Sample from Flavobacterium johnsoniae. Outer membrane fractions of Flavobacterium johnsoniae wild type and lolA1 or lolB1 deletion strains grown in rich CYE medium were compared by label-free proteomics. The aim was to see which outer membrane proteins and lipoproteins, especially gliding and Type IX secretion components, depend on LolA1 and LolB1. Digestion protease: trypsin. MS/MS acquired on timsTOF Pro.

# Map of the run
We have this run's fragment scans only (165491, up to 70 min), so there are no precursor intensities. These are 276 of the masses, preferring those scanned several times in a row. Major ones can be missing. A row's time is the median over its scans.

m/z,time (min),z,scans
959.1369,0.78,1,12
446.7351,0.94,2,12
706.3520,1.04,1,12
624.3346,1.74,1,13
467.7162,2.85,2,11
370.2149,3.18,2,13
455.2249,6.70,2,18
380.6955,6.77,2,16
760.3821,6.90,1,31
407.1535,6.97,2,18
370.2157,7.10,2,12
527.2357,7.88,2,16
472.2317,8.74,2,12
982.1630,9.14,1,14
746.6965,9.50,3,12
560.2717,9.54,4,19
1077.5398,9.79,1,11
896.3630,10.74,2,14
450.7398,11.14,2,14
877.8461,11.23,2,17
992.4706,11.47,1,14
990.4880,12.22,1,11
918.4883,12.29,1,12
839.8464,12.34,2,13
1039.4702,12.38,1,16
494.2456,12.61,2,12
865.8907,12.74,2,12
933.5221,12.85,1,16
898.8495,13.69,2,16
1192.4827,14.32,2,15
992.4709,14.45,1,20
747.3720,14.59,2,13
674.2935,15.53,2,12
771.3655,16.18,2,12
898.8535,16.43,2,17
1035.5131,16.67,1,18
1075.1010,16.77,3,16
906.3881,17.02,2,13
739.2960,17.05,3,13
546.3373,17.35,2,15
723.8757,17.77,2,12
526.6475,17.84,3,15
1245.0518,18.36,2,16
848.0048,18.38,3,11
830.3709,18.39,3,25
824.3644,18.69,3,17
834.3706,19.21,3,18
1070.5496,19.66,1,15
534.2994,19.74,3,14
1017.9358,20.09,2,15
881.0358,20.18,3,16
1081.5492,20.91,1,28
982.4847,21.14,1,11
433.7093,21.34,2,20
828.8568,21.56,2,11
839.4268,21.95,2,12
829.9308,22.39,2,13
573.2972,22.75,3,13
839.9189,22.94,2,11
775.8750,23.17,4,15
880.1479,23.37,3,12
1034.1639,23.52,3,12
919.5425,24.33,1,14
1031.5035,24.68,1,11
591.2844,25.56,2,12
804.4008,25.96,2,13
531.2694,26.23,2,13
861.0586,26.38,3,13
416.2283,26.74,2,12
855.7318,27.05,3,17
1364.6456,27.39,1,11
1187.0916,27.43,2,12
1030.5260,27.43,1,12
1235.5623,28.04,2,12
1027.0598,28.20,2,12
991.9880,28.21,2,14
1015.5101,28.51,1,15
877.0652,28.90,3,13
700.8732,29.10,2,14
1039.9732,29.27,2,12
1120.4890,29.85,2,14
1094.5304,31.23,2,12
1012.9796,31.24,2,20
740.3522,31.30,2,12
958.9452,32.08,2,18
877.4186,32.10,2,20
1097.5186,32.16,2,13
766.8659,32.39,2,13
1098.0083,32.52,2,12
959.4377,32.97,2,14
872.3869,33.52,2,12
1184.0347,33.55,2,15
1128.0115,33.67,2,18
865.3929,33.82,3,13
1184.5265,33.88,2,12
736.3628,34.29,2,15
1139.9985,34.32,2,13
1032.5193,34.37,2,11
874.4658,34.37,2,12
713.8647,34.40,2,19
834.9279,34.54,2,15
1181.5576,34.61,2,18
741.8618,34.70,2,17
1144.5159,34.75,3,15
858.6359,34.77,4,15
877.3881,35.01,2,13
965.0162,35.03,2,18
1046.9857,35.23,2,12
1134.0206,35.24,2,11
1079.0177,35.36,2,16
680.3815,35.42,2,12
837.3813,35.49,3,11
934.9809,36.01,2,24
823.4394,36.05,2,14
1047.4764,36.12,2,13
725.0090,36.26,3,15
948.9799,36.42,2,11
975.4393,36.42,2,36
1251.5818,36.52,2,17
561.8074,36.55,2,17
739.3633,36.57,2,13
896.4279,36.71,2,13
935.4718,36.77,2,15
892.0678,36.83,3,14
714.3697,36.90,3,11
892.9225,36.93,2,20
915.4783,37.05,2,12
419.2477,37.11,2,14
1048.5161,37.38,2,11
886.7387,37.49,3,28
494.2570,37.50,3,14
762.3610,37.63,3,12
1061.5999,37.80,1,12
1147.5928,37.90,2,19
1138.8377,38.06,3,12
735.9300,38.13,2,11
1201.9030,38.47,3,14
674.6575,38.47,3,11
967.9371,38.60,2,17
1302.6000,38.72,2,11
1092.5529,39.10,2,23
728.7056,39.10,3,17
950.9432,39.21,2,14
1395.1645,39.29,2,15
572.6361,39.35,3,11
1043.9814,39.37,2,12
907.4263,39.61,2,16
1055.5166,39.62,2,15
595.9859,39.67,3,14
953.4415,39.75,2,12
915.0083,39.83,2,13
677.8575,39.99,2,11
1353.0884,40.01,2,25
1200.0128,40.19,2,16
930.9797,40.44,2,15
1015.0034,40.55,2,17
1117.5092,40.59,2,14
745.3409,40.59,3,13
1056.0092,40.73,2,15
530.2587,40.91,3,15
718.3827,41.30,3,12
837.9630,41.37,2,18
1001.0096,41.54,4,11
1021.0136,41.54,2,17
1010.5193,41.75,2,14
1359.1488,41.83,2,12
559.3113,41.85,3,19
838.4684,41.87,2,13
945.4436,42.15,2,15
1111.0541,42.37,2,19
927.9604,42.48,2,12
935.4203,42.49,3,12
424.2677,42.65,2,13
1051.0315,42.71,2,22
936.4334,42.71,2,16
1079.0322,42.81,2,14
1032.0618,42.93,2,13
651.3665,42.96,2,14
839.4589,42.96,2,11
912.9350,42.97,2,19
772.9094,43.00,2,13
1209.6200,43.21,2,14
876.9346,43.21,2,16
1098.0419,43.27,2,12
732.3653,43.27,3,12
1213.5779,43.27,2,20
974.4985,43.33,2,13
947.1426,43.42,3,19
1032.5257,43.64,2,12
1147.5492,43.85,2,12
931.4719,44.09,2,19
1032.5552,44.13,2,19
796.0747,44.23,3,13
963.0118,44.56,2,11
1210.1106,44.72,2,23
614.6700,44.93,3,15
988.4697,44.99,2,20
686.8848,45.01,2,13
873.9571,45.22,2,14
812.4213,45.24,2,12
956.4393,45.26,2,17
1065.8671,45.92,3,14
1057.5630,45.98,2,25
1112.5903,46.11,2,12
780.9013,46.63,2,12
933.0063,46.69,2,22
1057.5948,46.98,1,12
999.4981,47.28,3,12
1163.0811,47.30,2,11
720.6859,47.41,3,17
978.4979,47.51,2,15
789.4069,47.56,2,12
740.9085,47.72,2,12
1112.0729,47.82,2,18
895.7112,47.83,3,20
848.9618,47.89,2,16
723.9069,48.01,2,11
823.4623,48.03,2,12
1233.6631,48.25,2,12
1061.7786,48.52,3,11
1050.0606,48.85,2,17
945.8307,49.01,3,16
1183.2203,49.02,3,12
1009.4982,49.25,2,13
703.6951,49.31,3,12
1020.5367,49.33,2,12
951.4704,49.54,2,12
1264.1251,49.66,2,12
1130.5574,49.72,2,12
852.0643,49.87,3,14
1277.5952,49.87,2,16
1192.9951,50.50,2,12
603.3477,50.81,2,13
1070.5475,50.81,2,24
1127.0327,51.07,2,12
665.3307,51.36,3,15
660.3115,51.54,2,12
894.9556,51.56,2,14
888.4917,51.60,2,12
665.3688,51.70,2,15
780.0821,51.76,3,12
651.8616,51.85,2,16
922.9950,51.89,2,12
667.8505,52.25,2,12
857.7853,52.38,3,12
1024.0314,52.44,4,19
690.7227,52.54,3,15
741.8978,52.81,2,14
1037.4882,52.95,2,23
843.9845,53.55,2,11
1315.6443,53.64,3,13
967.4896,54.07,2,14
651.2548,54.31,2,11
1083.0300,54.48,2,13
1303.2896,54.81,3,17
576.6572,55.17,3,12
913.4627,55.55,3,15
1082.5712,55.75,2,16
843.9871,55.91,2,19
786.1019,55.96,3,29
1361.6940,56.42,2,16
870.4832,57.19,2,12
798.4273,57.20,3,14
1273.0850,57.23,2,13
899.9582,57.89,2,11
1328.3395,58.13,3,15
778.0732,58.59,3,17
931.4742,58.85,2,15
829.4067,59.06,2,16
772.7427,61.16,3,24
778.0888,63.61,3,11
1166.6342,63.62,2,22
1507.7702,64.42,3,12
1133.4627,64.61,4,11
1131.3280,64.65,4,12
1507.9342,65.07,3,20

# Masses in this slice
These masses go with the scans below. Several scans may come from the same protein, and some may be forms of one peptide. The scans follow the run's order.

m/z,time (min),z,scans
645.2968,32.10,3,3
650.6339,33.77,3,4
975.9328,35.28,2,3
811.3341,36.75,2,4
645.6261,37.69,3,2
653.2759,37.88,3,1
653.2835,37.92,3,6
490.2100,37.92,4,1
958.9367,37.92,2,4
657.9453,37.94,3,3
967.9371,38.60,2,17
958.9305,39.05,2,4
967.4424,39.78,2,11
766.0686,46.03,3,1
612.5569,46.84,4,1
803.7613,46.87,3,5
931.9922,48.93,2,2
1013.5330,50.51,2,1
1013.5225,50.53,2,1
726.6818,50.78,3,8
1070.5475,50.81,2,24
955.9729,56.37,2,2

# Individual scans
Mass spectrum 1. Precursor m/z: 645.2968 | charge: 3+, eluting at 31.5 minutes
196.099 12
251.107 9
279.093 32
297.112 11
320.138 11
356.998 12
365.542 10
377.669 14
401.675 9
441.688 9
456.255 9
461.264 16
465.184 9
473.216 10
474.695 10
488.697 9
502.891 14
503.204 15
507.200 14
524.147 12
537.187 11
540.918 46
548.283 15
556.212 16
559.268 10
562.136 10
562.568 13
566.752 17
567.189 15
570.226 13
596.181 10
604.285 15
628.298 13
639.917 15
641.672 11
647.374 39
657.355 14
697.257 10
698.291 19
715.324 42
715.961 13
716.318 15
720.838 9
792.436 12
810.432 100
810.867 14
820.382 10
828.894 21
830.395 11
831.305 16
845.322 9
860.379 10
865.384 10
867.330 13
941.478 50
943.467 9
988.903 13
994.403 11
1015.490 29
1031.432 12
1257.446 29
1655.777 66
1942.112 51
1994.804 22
Identified fragments: 810.432 (y7) | 1655.777 (y14) | 941.478 (y8) | 647.374 (y6) | 279.093 (b2) | 461.264 (y4) | 792.436 (y7-H2O) | 473.216 (internal-PFNN) | 251.107 (a2)
Rank 1: YDPFNNNQMYSVNSIK (0.90)
Source protein: SusC-like TonB-dependent receptor (Fjoh_0403, A5FMY7)

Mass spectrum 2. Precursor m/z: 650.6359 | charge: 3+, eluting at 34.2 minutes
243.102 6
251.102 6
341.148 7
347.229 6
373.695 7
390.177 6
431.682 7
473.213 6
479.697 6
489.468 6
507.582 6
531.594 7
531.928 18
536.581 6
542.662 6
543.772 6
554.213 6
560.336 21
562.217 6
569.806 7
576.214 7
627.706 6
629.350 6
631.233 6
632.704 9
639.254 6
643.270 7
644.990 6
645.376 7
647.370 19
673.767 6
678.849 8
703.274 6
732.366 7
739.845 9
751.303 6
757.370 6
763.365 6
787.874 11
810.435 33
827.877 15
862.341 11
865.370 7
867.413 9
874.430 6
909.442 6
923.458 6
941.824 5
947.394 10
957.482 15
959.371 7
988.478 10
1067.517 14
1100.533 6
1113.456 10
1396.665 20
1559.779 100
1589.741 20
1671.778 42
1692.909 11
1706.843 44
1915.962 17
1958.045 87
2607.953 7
Against scan 1, the neutral mass is about 16.02 Da heavier. The peaks in common include scan 1's y6 and y7. Shifted by that mass: that scan's y8 to 957.482, y14 to 1671.778.
Identified fragments: 1671.778 (y14) | 810.435 (y7) | 560.336 (y5) | 647.370 (y6) | 957.482 (y8) | 827.877 (y14-NH3++) | 1067.517 (y9-H2O) | 787.874 (y13++) | 473.213 (internal-PFNN) | 251.102 (a2) | 347.229 (y3) | 751.303 (b6)
Rank 1: YDPFNNNQM(+15.99)YSVNSIK (0.90)
Source protein: SusC-like TonB-dependent receptor (Fjoh_0403, A5FMY7)

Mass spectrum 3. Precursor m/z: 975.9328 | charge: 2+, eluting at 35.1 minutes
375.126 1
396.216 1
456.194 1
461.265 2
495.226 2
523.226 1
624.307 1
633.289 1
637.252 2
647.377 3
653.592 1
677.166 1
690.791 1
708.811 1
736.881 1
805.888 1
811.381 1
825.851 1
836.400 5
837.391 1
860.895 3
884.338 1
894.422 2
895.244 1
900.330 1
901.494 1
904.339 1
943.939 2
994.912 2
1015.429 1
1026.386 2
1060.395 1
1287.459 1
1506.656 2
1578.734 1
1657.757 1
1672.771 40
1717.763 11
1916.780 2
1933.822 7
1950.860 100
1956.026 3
Identified fragments: 1950.860 (precursor) | 1672.771 (y14) | 647.377 (y6) | 637.252 (b5) | 461.265 (y4) | 495.226 (a4) | 943.939 (precursor-CH4SO++) | 1287.459 (b10-NH3) | 523.226 (b4)
Rank 1: YDPFNNN(+0.98)QM(+15.99)YSVNSIK (0.10); or YDPFN(+0.98)NNQM(+15.99)YSVNSIK (0.10); or YDPFNN(+0.98)NQM(+15.99)YSVNSIK (0.10); or something else (0.70)
Source protein: SusC-like TonB-dependent receptor (Fjoh_0403, A5FMY7), if the peptide is right

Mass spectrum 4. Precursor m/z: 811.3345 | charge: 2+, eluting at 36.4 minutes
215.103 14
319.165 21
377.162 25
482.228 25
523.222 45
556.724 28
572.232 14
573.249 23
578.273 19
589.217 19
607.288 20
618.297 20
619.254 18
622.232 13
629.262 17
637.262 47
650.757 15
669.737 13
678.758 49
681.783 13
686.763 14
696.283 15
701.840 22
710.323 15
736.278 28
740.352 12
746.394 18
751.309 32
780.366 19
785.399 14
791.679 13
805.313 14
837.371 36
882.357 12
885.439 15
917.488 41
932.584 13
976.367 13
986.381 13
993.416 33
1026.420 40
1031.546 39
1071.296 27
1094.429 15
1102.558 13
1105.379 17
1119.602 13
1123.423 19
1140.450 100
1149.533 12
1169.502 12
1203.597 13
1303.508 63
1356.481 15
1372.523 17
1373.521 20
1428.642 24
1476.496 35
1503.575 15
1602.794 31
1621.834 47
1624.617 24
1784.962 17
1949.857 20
Identified fragments: 1140.450 (b9) | 1303.508 (b10) | 637.262 (b5) | 523.222 (b4) | 993.416 (b8) | 751.309 (b6) | 482.228 (y4) | 319.165 (y3) | 1373.521 (b11-NH3) | 1123.423 (b9-NH3) | 619.254 (b5-H2O) | 629.262 (y5) | 1372.523 (b11-H2O) | 215.103 (y2-NH3)
Rank 1: YDPFNNNQM(+15.99)YSVN (0.99)
Source protein: SusC-like TonB-dependent receptor (Fjoh_0403, A5FMY7)

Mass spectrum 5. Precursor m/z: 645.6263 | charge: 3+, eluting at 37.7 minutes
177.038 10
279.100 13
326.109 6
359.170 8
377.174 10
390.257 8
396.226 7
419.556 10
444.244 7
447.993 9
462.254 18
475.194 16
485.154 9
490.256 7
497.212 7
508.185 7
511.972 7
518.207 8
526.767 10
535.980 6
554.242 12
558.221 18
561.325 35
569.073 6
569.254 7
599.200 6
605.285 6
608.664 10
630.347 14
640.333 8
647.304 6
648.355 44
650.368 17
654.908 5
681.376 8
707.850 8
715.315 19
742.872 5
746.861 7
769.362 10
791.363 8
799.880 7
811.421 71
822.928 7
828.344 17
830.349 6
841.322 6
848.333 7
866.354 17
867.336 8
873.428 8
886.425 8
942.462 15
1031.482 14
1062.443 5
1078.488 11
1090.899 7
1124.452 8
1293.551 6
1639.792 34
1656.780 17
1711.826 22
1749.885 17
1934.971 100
Relative to scan 1, the neutral mass is about 0.99 Da heavier. Shared peaks include that scan's b2. Moved by the same mass: that scan's y4 to 462.254, y6 to 648.355, y7 to 811.421, y8 to 942.462, y14 to 1656.780.
Identified fragments: 811.421 (y7) | 648.355 (y6) | 561.325 (y5) | 715.315 (internal-PFNNNQ) | 462.254 (y4) | 1656.780 (y14) | 942.462 (y8) | 630.347 (y6-H2O) | 279.100 (b2) | 526.767 (y9-H2O++) | 359.170 (internal-PFN) | 1124.452 (b9) | 444.244 (y4-H2O) | 848.333 (b7-NH3)
Rank 1: YDPFNNNQMYSVN(+0.98)SIK (0.85); or something else (0.15)
Source protein: SusC-like TonB-dependent receptor (Fjoh_0403, A5FMY7)

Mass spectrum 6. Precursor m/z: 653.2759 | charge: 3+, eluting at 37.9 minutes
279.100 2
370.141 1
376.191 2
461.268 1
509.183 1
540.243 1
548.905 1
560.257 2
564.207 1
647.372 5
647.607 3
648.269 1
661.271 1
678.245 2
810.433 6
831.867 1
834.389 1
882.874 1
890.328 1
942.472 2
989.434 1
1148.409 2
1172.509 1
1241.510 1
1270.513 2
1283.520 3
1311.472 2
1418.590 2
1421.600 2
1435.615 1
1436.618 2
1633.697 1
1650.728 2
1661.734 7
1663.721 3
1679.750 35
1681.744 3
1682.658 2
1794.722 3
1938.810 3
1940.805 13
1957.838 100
Identified fragments: nothing assigned
Rank 1: no reliable match

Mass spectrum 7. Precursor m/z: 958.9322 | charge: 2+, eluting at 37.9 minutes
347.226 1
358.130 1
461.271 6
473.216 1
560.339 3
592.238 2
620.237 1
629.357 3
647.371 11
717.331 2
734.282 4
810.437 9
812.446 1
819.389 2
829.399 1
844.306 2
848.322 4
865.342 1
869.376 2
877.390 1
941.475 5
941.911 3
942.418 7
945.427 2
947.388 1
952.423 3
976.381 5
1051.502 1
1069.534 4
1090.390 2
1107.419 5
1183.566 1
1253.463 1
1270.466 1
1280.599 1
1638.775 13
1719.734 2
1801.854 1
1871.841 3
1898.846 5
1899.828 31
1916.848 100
Identified fragments: 1916.848 (precursor) | 1638.775 (y14) | 647.371 (y6) | 810.437 (y7) | 461.271 (y4) | 976.381 (b8) | 1107.419 (b9) | 941.475 (y8) | 734.282 (b6) | 1069.534 (y9) | 848.322 (b7) | 560.339 (y5) | 629.357 (y6-H2O) | 1090.390 (b9-NH3) | 1270.466 (b10) | 620.237 (b5-NH3) | 347.226 (y3) | 1280.599 (y11) | 1253.463 (b10-NH3) | 1183.566 (y10) | 877.390 (y15++)
Rank 1: YDPFNN(-17.03)NQMYSVNSIK (0.40); or YDPFN(-17.03)NNQMYSVNSIK (0.30); or something else (0.30)
Source protein: SusC-like TonB-dependent receptor (Fjoh_0403, A5FMY7), if the peptide is right

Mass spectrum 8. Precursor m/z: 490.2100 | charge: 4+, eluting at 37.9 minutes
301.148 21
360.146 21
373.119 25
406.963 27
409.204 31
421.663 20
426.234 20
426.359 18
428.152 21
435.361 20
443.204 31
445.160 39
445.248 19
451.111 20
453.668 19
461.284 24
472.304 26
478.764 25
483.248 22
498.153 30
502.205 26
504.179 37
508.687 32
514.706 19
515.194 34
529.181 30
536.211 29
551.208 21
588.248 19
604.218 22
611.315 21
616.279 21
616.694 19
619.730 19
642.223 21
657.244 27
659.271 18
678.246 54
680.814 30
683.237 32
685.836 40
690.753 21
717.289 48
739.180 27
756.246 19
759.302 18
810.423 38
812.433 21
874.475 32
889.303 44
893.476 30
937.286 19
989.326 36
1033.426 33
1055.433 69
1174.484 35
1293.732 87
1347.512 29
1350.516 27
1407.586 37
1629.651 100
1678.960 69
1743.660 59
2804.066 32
Identified fragments: 889.303 (b7) | 810.423 (y7)
Rank 1: YDPFNNNQMYSVNSIK with an aluminium ion in place of three protons (+23.958 Da); the site is not settled (0.35); or something else (0.65)
Source protein: SusC-like TonB-dependent receptor (Fjoh_0403, A5FMY7), if the peptide is right

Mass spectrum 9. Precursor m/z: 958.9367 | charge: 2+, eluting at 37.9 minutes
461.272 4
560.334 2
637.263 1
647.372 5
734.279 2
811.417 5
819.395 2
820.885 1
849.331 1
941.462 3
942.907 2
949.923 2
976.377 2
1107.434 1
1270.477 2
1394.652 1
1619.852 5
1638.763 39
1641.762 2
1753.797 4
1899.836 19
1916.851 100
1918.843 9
Identified fragments: 1916.851 (precursor) | 1638.763 (y14) | 647.372 (y6) | 461.272 (y4) | 1753.797 (y15) | 941.462 (y8) | 976.377 (b8) | 949.923 (precursor-H2O++) | 734.279 (b6) | 560.334 (y5) | 1270.477 (b10) | 1107.434 (b9) | 1394.652 (y12) | 637.263 (b5)
Rank 1: YDPFNN(-17.03)NQMYSVNSIK (0.35); or YDPFNNN(-17.03)QMYSVNSIK (0.25); or YDPFNNNQ(-17.03)MYSVNSIK (0.10); or something else (0.30)
Source protein: SusC-like TonB-dependent receptor (Fjoh_0403, A5FMY7), if the peptide is right

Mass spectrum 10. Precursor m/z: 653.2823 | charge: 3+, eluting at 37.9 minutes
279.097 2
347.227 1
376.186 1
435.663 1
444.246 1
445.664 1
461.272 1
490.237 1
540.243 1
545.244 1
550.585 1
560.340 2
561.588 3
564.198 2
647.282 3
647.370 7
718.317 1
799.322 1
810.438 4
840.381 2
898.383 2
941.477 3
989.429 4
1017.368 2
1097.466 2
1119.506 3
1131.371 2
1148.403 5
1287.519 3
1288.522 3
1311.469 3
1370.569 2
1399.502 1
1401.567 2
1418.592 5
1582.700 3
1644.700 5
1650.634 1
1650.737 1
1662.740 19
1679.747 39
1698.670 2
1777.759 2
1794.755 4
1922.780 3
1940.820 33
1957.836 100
Identified fragments: nothing assigned
Rank 1: no peptide assigned

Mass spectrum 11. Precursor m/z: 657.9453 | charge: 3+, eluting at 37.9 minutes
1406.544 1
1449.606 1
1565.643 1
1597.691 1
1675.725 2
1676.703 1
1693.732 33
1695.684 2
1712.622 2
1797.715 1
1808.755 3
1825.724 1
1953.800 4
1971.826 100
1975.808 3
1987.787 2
Identified fragments: nothing assigned
Rank 1: unknown

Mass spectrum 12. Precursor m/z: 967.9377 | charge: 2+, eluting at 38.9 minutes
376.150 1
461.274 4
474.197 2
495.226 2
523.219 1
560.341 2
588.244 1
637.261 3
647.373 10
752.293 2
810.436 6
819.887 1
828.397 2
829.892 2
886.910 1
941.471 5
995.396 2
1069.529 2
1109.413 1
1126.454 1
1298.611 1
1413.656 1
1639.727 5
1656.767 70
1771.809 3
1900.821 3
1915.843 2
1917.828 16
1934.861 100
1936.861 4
Relative to scan 1, this peptide measures about 0.99 Da heavier. Shared peaks include scan 1's y4, y6, y7 and y8. Shifted by that mass: scan 1's y14 to 1656.767.
Identified fragments: 1934.861 (precursor) | 1656.767 (y14) | 647.373 (y6) | 810.436 (y7) | 941.471 (y8) | 1639.727 (y14-NH3) | 461.274 (y4) | 637.261 (b5) | 1771.809 (y15) | 1069.529 (y9) | 474.197 (internal-DPFN) | 560.341 (y5) | 495.226 (a4) | 752.293 (b6) | 819.887 (y14-H2O++) | 376.150 (b3) | 1298.611 (y11) | 523.219 (b4) | 588.244 (internal-PFNN(+0.98)N)
Rank 1: YDPFNN(+0.98)NQMYSVNSIK (0.90); or YDPFNNN(+0.98)QMYSVNSIK (0.05)
Source protein: SusC-like TonB-dependent receptor (Fjoh_0403, A5FMY7)

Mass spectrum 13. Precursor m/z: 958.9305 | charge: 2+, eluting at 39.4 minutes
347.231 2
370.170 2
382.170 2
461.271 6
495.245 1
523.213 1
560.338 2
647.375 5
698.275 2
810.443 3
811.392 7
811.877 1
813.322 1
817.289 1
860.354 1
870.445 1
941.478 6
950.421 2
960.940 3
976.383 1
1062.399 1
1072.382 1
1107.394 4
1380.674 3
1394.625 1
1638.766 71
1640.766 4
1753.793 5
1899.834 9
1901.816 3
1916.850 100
Identified fragments: 1916.850 (precursor) | 1638.766 (y14) | 941.478 (y8) | 461.271 (y4) | 647.375 (y6) | 1753.793 (y15) | 810.443 (y7) | 560.338 (y5) | 347.231 (y3) | 950.421 (precursor-NH3++) | 976.383 (b8) | 1394.625 (y12) | 523.213 (b4)
Rank 1: YDPFNNN(-17.03)QMYSVNSIK (0.20); or YDPFN(-17.03)NNQMYSVNSIK (0.20); or YDPFNN(-17.03)NQMYSVNSIK (0.20); or YDPFNNNQ(-17.03)MYSVNSIK (0.10); or something else (0.30)
Source protein: SusC-like TonB-dependent receptor (Fjoh_0403, A5FMY7), if the peptide is right

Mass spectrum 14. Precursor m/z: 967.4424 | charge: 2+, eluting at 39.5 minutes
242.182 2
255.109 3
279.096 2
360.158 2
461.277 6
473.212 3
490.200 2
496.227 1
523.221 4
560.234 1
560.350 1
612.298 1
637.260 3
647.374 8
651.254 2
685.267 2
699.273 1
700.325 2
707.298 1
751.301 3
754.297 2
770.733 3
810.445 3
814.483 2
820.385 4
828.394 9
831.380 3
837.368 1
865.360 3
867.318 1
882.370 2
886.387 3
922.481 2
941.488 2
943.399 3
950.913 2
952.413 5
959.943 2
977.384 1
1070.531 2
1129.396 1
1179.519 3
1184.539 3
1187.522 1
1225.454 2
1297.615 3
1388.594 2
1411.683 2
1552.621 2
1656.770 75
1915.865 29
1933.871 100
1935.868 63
The same neutral mass as scan 1, in a different charge state, but 8 min later. Recurring here: that scan's b2, y6, y7 and y8.
Identified fragments: 1933.871 (precursor) | 828.394 (y14++) | 647.374 (y6) | 461.277 (y4) | 523.221 (b4) | 865.360 (b7) | 1297.615 (y11) | 751.301 (b6) | 637.260 (b5) | 810.445 (y7) | 941.488 (y8) | 1411.683 (y12) | 279.096 (b2) | 560.350 (y5)
Rank 1: YDPFNNNQMYSVNSIK (0.90)
Source protein: SusC-like TonB-dependent receptor (Fjoh_0403, A5FMY7)

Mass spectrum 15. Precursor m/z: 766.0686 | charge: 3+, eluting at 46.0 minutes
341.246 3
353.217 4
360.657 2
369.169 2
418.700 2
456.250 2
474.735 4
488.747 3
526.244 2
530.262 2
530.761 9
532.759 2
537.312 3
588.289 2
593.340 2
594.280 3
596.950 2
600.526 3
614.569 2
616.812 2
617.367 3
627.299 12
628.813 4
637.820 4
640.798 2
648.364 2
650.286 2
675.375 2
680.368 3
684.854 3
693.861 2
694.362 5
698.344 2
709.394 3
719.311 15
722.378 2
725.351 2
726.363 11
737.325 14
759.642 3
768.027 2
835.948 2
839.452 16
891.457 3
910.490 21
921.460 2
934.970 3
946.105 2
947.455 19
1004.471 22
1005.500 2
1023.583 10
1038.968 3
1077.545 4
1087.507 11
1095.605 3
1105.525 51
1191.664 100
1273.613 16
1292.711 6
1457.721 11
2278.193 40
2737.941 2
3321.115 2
Identified fragments: 1191.664 (y11) | 1105.525 (b11) | 1004.471 (b10) | 910.490 (y8) | 947.455 (b9) | 1273.613 (b13) | 839.452 (y7) | 719.311 (b7-H2O) | 737.325 (b7) | 627.299 (y5) | 1457.721 (b15) | 1087.507 (b11-H2O) | 726.363 (y6) | 1023.583 (y9) | 1292.711 (y12) | 353.217 (internal-PALA) | 684.854 (b14-H2O++) | 934.970 (b19-NH3++) | 360.657 (b7-NH3++) | 369.169 (b7++) | 675.375 (y13++) | 650.286 (b6) | 693.861 (b14++)
Rank 1: RGGYSESPLGTPALALVDTYTK (0.90)
Source protein: SusC-like TonB-dependent receptor (Fjoh_0403, A5FMY7)

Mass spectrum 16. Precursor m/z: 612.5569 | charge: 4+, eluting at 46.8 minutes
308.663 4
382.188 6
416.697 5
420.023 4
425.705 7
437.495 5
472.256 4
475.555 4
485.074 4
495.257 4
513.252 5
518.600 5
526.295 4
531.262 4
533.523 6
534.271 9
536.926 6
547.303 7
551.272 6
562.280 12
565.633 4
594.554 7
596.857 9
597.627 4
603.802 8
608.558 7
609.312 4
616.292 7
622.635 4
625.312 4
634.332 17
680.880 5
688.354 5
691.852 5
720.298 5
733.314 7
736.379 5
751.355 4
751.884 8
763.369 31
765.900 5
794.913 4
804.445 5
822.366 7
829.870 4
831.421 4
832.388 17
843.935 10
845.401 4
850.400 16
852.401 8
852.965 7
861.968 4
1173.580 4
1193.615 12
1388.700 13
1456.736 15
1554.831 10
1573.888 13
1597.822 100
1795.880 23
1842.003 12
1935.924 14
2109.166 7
Identified fragments: 1597.822 (y15) | 763.369 (b7) | 1795.880 (y17-H2O) | 634.332 (b6) | 832.388 (b8-H2O) | 850.400 (b8) | 1935.924 (b19) | 547.303 (b5) | 425.705 (b8++) | 382.188 (b7++) | 416.697 (b8-H2O++) | 308.663 (b6-H2O++) | 531.262 (y9++)
Rank 1: LRGGYSESPLGTPALALVDTYTK and a calcium ion in place of two protons (+37.947 Da), position not fixed by the fragments (0.40); or something else (0.60)
Source protein: SusC-like TonB-dependent receptor (Fjoh_0403, A5FMY7), if the peptide is right

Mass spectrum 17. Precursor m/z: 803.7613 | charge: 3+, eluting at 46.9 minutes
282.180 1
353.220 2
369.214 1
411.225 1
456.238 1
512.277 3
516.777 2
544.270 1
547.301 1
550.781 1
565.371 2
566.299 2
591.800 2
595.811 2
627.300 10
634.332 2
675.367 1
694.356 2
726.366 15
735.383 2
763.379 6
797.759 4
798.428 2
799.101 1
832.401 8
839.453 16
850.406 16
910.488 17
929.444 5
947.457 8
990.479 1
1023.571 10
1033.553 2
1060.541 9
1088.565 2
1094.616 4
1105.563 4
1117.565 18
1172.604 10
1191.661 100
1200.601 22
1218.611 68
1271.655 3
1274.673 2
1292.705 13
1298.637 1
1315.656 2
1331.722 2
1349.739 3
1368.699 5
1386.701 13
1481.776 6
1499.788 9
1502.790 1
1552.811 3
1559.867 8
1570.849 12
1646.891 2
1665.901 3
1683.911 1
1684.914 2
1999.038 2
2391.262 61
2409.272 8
Relative to scan 15, the neutral mass is about 113.08 Da heavier. The peaks in common include scan 15's y5, y6, y7, y8, y9, y11, y12 and y13++. Shifted by that mass: that scan's b6 to 763.379 (b7 here), b7 to 850.406 (b8 here), b9 to 1060.541 (b10 here), b10 to 1117.565 (b11 here), b11 to 1218.611 (b12 here).
Identified fragments: 1191.661 (y11) | 1218.611 (b12) | 1200.601 (b12-H2O) | 1117.565 (b11) | 910.488 (y8) | 839.453 (y7) | 850.406 (b8) | 726.366 (y6) | 1386.701 (b14) | 1292.705 (y12) | 1023.571 (y9) | 627.300 (y5) | 1060.541 (b10) | 1499.788 (b15) | 1559.867 (y15) | 947.457 (b9) | 2409.272 (precursor) | 832.401 (b8-H2O) | 1481.776 (b15-H2O) | 763.379 (b7) | 1368.699 (b14-H2O) | 929.444 (b9-H2O) | 1094.616 (y10) | 797.759 (precursor-H2O+++) | 1552.811 (b16-H2O) | 1665.901 (b17-H2O) | 512.277 (y4) | 1349.739 (y13) | 1315.656 (b13) | 353.220 (internal-PALA) | 1646.891 (y16) | 634.332 (b6) | 1684.914 (b17 M+1) | 1331.722 (y13-H2O) | 735.383 (a7) | 565.371 (internal-PALALV) | 1999.038 (b20) | 282.180 (internal-PAL) | 675.367 (y13++) | 547.301 (b5) | 411.225 (y3) | 1683.911 (b17) | 1298.637 (b13-NH3) | 369.214 (internal-PLGT)
Rank 1: LRGGYSESPLGTPALALVDTYTK (0.99)
Source protein: SusC-like TonB-dependent receptor (Fjoh_0403, A5FMY7)

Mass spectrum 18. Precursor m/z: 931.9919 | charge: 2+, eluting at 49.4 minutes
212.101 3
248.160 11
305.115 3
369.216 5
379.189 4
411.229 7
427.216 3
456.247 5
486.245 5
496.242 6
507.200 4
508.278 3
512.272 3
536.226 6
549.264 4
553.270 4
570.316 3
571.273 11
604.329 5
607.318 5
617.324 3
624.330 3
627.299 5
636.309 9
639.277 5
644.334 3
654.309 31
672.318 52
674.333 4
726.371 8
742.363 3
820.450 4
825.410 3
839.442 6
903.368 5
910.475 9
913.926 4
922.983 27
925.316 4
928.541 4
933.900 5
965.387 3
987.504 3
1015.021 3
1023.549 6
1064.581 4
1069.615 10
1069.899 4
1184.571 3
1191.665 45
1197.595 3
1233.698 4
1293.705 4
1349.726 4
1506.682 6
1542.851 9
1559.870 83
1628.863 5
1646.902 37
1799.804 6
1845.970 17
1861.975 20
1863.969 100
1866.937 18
Relative to scan 15, this peptide measures about 433.21 Da lighter. Shared peaks include that scan's y5, y6, y7, y8 and y11. Moved by the same mass: that scan's b11 to 672.318 (b7 here).
Identified fragments: 1559.870 (y15) | 672.318 (b7) | 1191.665 (y11) | 1646.902 (y16) | 654.309 (b7-H2O) | 922.983 (precursor-H2O++) | 248.160 (y2) | 571.273 (b6) | 910.475 (y8) | 1542.851 (y15-NH3) | 726.371 (y6) | 411.229 (y3) | 839.442 (y7) | 496.242 (b5-H2O) | 1628.863 (y16-H2O) | 369.216 (internal-PLGT) | 627.299 (y5) | 553.270 (b6-H2O) | 1349.726 (y13) | 427.216 (internal-ESPL) | 512.272 (y4)
Rank 1: SESPLGTPALALVDTYTK (0.99)
Source protein: SusC-like TonB-dependent receptor (Fjoh_0403, A5FMY7)

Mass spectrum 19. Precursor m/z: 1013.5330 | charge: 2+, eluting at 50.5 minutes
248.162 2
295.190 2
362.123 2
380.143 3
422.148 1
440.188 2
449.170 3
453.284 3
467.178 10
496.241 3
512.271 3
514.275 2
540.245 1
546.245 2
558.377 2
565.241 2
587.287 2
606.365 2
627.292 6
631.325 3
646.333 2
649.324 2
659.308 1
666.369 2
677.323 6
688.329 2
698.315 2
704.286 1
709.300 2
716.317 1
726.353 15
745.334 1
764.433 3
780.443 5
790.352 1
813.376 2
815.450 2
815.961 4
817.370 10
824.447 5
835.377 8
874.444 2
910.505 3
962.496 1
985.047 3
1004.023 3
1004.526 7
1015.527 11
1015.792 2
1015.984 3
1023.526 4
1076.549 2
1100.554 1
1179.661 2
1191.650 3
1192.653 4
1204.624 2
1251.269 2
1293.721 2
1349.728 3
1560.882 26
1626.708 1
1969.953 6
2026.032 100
Compared with scan 18, this peptide measures about 163.08 Da heavier. Recurring here: scan 18's y2, y4, y5, y11 and y13.
Identified fragments: 2026.032 (precursor) | 726.353 (y6) | 467.178 (b4) | 817.370 (b8-H2O) | 835.377 (b8) | 1004.526 (precursor-H2O++) | 627.292 (y5) | 677.323 (b6) | 780.443 (y15++) | 1192.653 (y11 M+1) | 380.143 (b3) | 910.505 (y8) | 1349.728 (y13) | 512.271 (y4) | 1191.650 (y11) | 449.170 (b4-H2O) | 666.369 (y13-H2O++) | 248.162 (y2) | 815.450 (y16-NH3++) | 716.317 (b7-H2O) | 659.308 (b6-H2O)
Rank 1: YSESPLGTPALALVDTYTK (0.99)
Source protein: SusC-like TonB-dependent receptor (Fjoh_0403, A5FMY7)

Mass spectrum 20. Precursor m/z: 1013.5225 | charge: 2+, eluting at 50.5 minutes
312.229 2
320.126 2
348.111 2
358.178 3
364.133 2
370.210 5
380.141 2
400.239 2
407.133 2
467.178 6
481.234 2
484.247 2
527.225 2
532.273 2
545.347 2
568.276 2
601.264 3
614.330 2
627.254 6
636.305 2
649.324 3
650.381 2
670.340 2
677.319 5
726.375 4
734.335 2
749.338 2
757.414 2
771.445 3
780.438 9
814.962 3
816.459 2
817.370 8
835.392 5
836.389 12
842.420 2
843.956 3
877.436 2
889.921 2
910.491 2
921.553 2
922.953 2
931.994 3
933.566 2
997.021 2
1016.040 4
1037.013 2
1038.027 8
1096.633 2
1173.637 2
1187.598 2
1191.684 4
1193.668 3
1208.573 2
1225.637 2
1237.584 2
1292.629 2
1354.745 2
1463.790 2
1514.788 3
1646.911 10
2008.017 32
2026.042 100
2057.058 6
Same precursor as scan 19 and at about the same time. The peaks in common include that scan's b3, b4, b6, b8, y8 and y15++.
Identified fragments: 2026.042 (precursor) | 1646.911 (y16) | 780.438 (y15++) | 817.370 (b8-H2O) | 467.178 (b4) | 677.319 (b6) | 835.392 (b8) | 726.375 (y6) | 1191.684 (y11) | 649.324 (a6) | 771.445 (y15-H2O++) | 931.994 (y18++) | 814.962 (y16-H2O++) | 1514.788 (b15) | 910.491 (y8) | 1173.637 (y11-H2O) | 380.141 (b3) | 734.335 (b7) | 1187.598 (b12)
Rank 1: YSESPLGTPALALVDTYTK (0.99)
Source protein: SusC-like TonB-dependent receptor (Fjoh_0403, A5FMY7)

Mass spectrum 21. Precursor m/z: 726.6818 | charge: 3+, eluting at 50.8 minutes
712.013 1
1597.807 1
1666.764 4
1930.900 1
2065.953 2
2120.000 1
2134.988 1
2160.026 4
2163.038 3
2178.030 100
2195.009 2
Identified fragments: nothing assigned
Rank 1: no peptide assigned

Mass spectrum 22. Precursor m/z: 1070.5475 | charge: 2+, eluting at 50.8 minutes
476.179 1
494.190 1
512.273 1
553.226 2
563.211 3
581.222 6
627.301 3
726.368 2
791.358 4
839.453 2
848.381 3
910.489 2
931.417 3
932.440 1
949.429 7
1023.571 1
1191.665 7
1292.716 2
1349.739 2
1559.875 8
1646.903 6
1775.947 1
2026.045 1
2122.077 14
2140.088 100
Against scan 19, the neutral mass is about 114.03 Da heavier. The peaks in common include that scan's y4, y5, y6, y8, y11 and y13. Shifted by that mass: scan 19's b6 to 791.358 (b8 here).
Identified fragments: 2140.088 (precursor) | 1559.875 (y15) | 949.429 (b10) | 1191.665 (y11) | 581.222 (b6) | 1646.903 (y16) | 791.358 (b8) | 931.417 (b10-H2O) | 627.301 (y5) | 563.211 (b6-H2O) | 848.381 (b9) | 839.453 (y7) | 910.489 (y8) | 1349.739 (y13) | 726.368 (y6) | 553.226 (a6) | 1292.716 (y12) | 494.190 (b5) | 476.179 (b5-H2O) | 512.273 (y4) | 1775.947 (y17) | 1023.571 (y9) | 2026.045 (y19)
Rank 1: GGYSESPLGTPALALVDTYTK (0.99)
Source protein: SusC-like TonB-dependent receptor (Fjoh_0403, A5FMY7)

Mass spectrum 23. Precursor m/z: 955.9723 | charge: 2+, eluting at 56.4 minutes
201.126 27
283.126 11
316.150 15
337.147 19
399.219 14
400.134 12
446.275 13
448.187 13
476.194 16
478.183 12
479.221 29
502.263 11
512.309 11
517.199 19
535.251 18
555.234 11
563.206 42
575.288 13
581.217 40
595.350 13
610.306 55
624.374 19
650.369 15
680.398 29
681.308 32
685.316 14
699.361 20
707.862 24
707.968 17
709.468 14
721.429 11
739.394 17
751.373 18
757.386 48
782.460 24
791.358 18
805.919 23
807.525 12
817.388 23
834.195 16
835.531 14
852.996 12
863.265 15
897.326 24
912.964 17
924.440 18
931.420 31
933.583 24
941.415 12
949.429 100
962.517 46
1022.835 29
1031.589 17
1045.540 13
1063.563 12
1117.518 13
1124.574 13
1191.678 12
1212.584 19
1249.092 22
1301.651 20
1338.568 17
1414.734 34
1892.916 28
Against scan 22, the neutral mass is about 229.15 Da lighter. The peaks in common include scan 22's b6, b8 and b10. Shifted by that mass: that scan's y4 to 283.126 (y2 here), y7 to 610.306 (y5 here), y11 to 962.517 (y9 here), y12 to 1063.563 (y10 here).
Identified fragments: 949.429 (b10) | 610.306 (y5) | 962.517 (y9) | 563.206 (b6-H2O) | 581.217 (b6) | 1414.734 (b15) | 931.420 (b10-H2O) | 479.221 (y4-H2O) | 1301.651 (b14) | 1212.584 (b13-H2O) | 791.358 (b8) | 316.150 (internal-VDT) | 1045.540 (y10-H2O) | 1117.518 (b12) | 1063.563 (y10) | 283.126 (y2)
Rank 1: GGYSESPLGTPALALVDTY (0.90)
Source protein: SusC-like TonB-dependent receptor (Fjoh_0403, A5FMY7)

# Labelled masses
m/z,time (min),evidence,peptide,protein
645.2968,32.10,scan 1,YDPFNNNQMYSVNSIK,SusC-like TonB-dependent receptor (A5FMY7)
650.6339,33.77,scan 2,YDPFNNNQM(+15.99)YSVNSIK,SusC-like TonB-dependent receptor (A5FMY7)
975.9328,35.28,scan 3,YDPFNNN(+0.98)QM(+15.99)YSVNSIK (only a guess),"SusC-like TonB-dependent receptor (A5FMY7), if the peptide is right"
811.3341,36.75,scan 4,YDPFNNNQM(+15.99)YSVN,SusC-like TonB-dependent receptor (A5FMY7)
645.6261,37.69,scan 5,YDPFNNNQMYSVN(+0.98)SIK,SusC-like TonB-dependent receptor (A5FMY7)
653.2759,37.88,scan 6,unknown,-
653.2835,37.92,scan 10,unknown,-
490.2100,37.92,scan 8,YDPFNNNQMYSVNSIK + an aluminium ion in place of three protons (+23.958 Da) (site open) (only a guess),"SusC-like TonB-dependent receptor (A5FMY7), if the peptide is right"
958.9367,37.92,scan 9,YDPFNN(-17.03)NQMYSVNSIK (only a guess),"SusC-like TonB-dependent receptor (A5FMY7), if the peptide is right"
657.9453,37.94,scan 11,unknown,-
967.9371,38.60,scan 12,YDPFNN(+0.98)NQMYSVNSIK (site uncertain),SusC-like TonB-dependent receptor (A5FMY7)
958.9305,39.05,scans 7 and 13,YDPFNN(-17.03)NQMYSVNSIK (only a guess),"SusC-like TonB-dependent receptor (A5FMY7), if the peptide is right"
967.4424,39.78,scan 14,YDPFNNNQMYSVNSIK,SusC-like TonB-dependent receptor (A5FMY7)
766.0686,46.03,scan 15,RGGYSESPLGTPALALVDTYTK,SusC-like TonB-dependent receptor (A5FMY7)
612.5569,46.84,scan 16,LRGGYSESPLGTPALALVDTYTK with a calcium ion in place of two protons (+37.947 Da); the site is not settled (only a guess),"SusC-like TonB-dependent receptor (A5FMY7), if the peptide is right"
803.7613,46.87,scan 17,LRGGYSESPLGTPALALVDTYTK,SusC-like TonB-dependent receptor (A5FMY7)
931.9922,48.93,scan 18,SESPLGTPALALVDTYTK,SusC-like TonB-dependent receptor (A5FMY7)
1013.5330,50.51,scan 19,YSESPLGTPALALVDTYTK,SusC-like TonB-dependent receptor (A5FMY7)
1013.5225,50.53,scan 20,YSESPLGTPALALVDTYTK,SusC-like TonB-dependent receptor (A5FMY7)
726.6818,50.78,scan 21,unknown,-
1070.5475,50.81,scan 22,GGYSESPLGTPALALVDTYTK,SusC-like TonB-dependent receptor (A5FMY7)
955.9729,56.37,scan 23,GGYSESPLGTPALALVDTY,SusC-like TonB-dependent receptor (A5FMY7)

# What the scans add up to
- Scans 1, 2, 4, 5, 12, 14, 15, 17, 18, 19, 20, 22 and 23: 8 peptides of SusC-like TonB-dependent receptor (Fjoh_0403, A5FMY7). These scans cover residues 694-732 of its 1083 residues. Scans 3, 7, 8, 9, 13 and 16 may belong here too.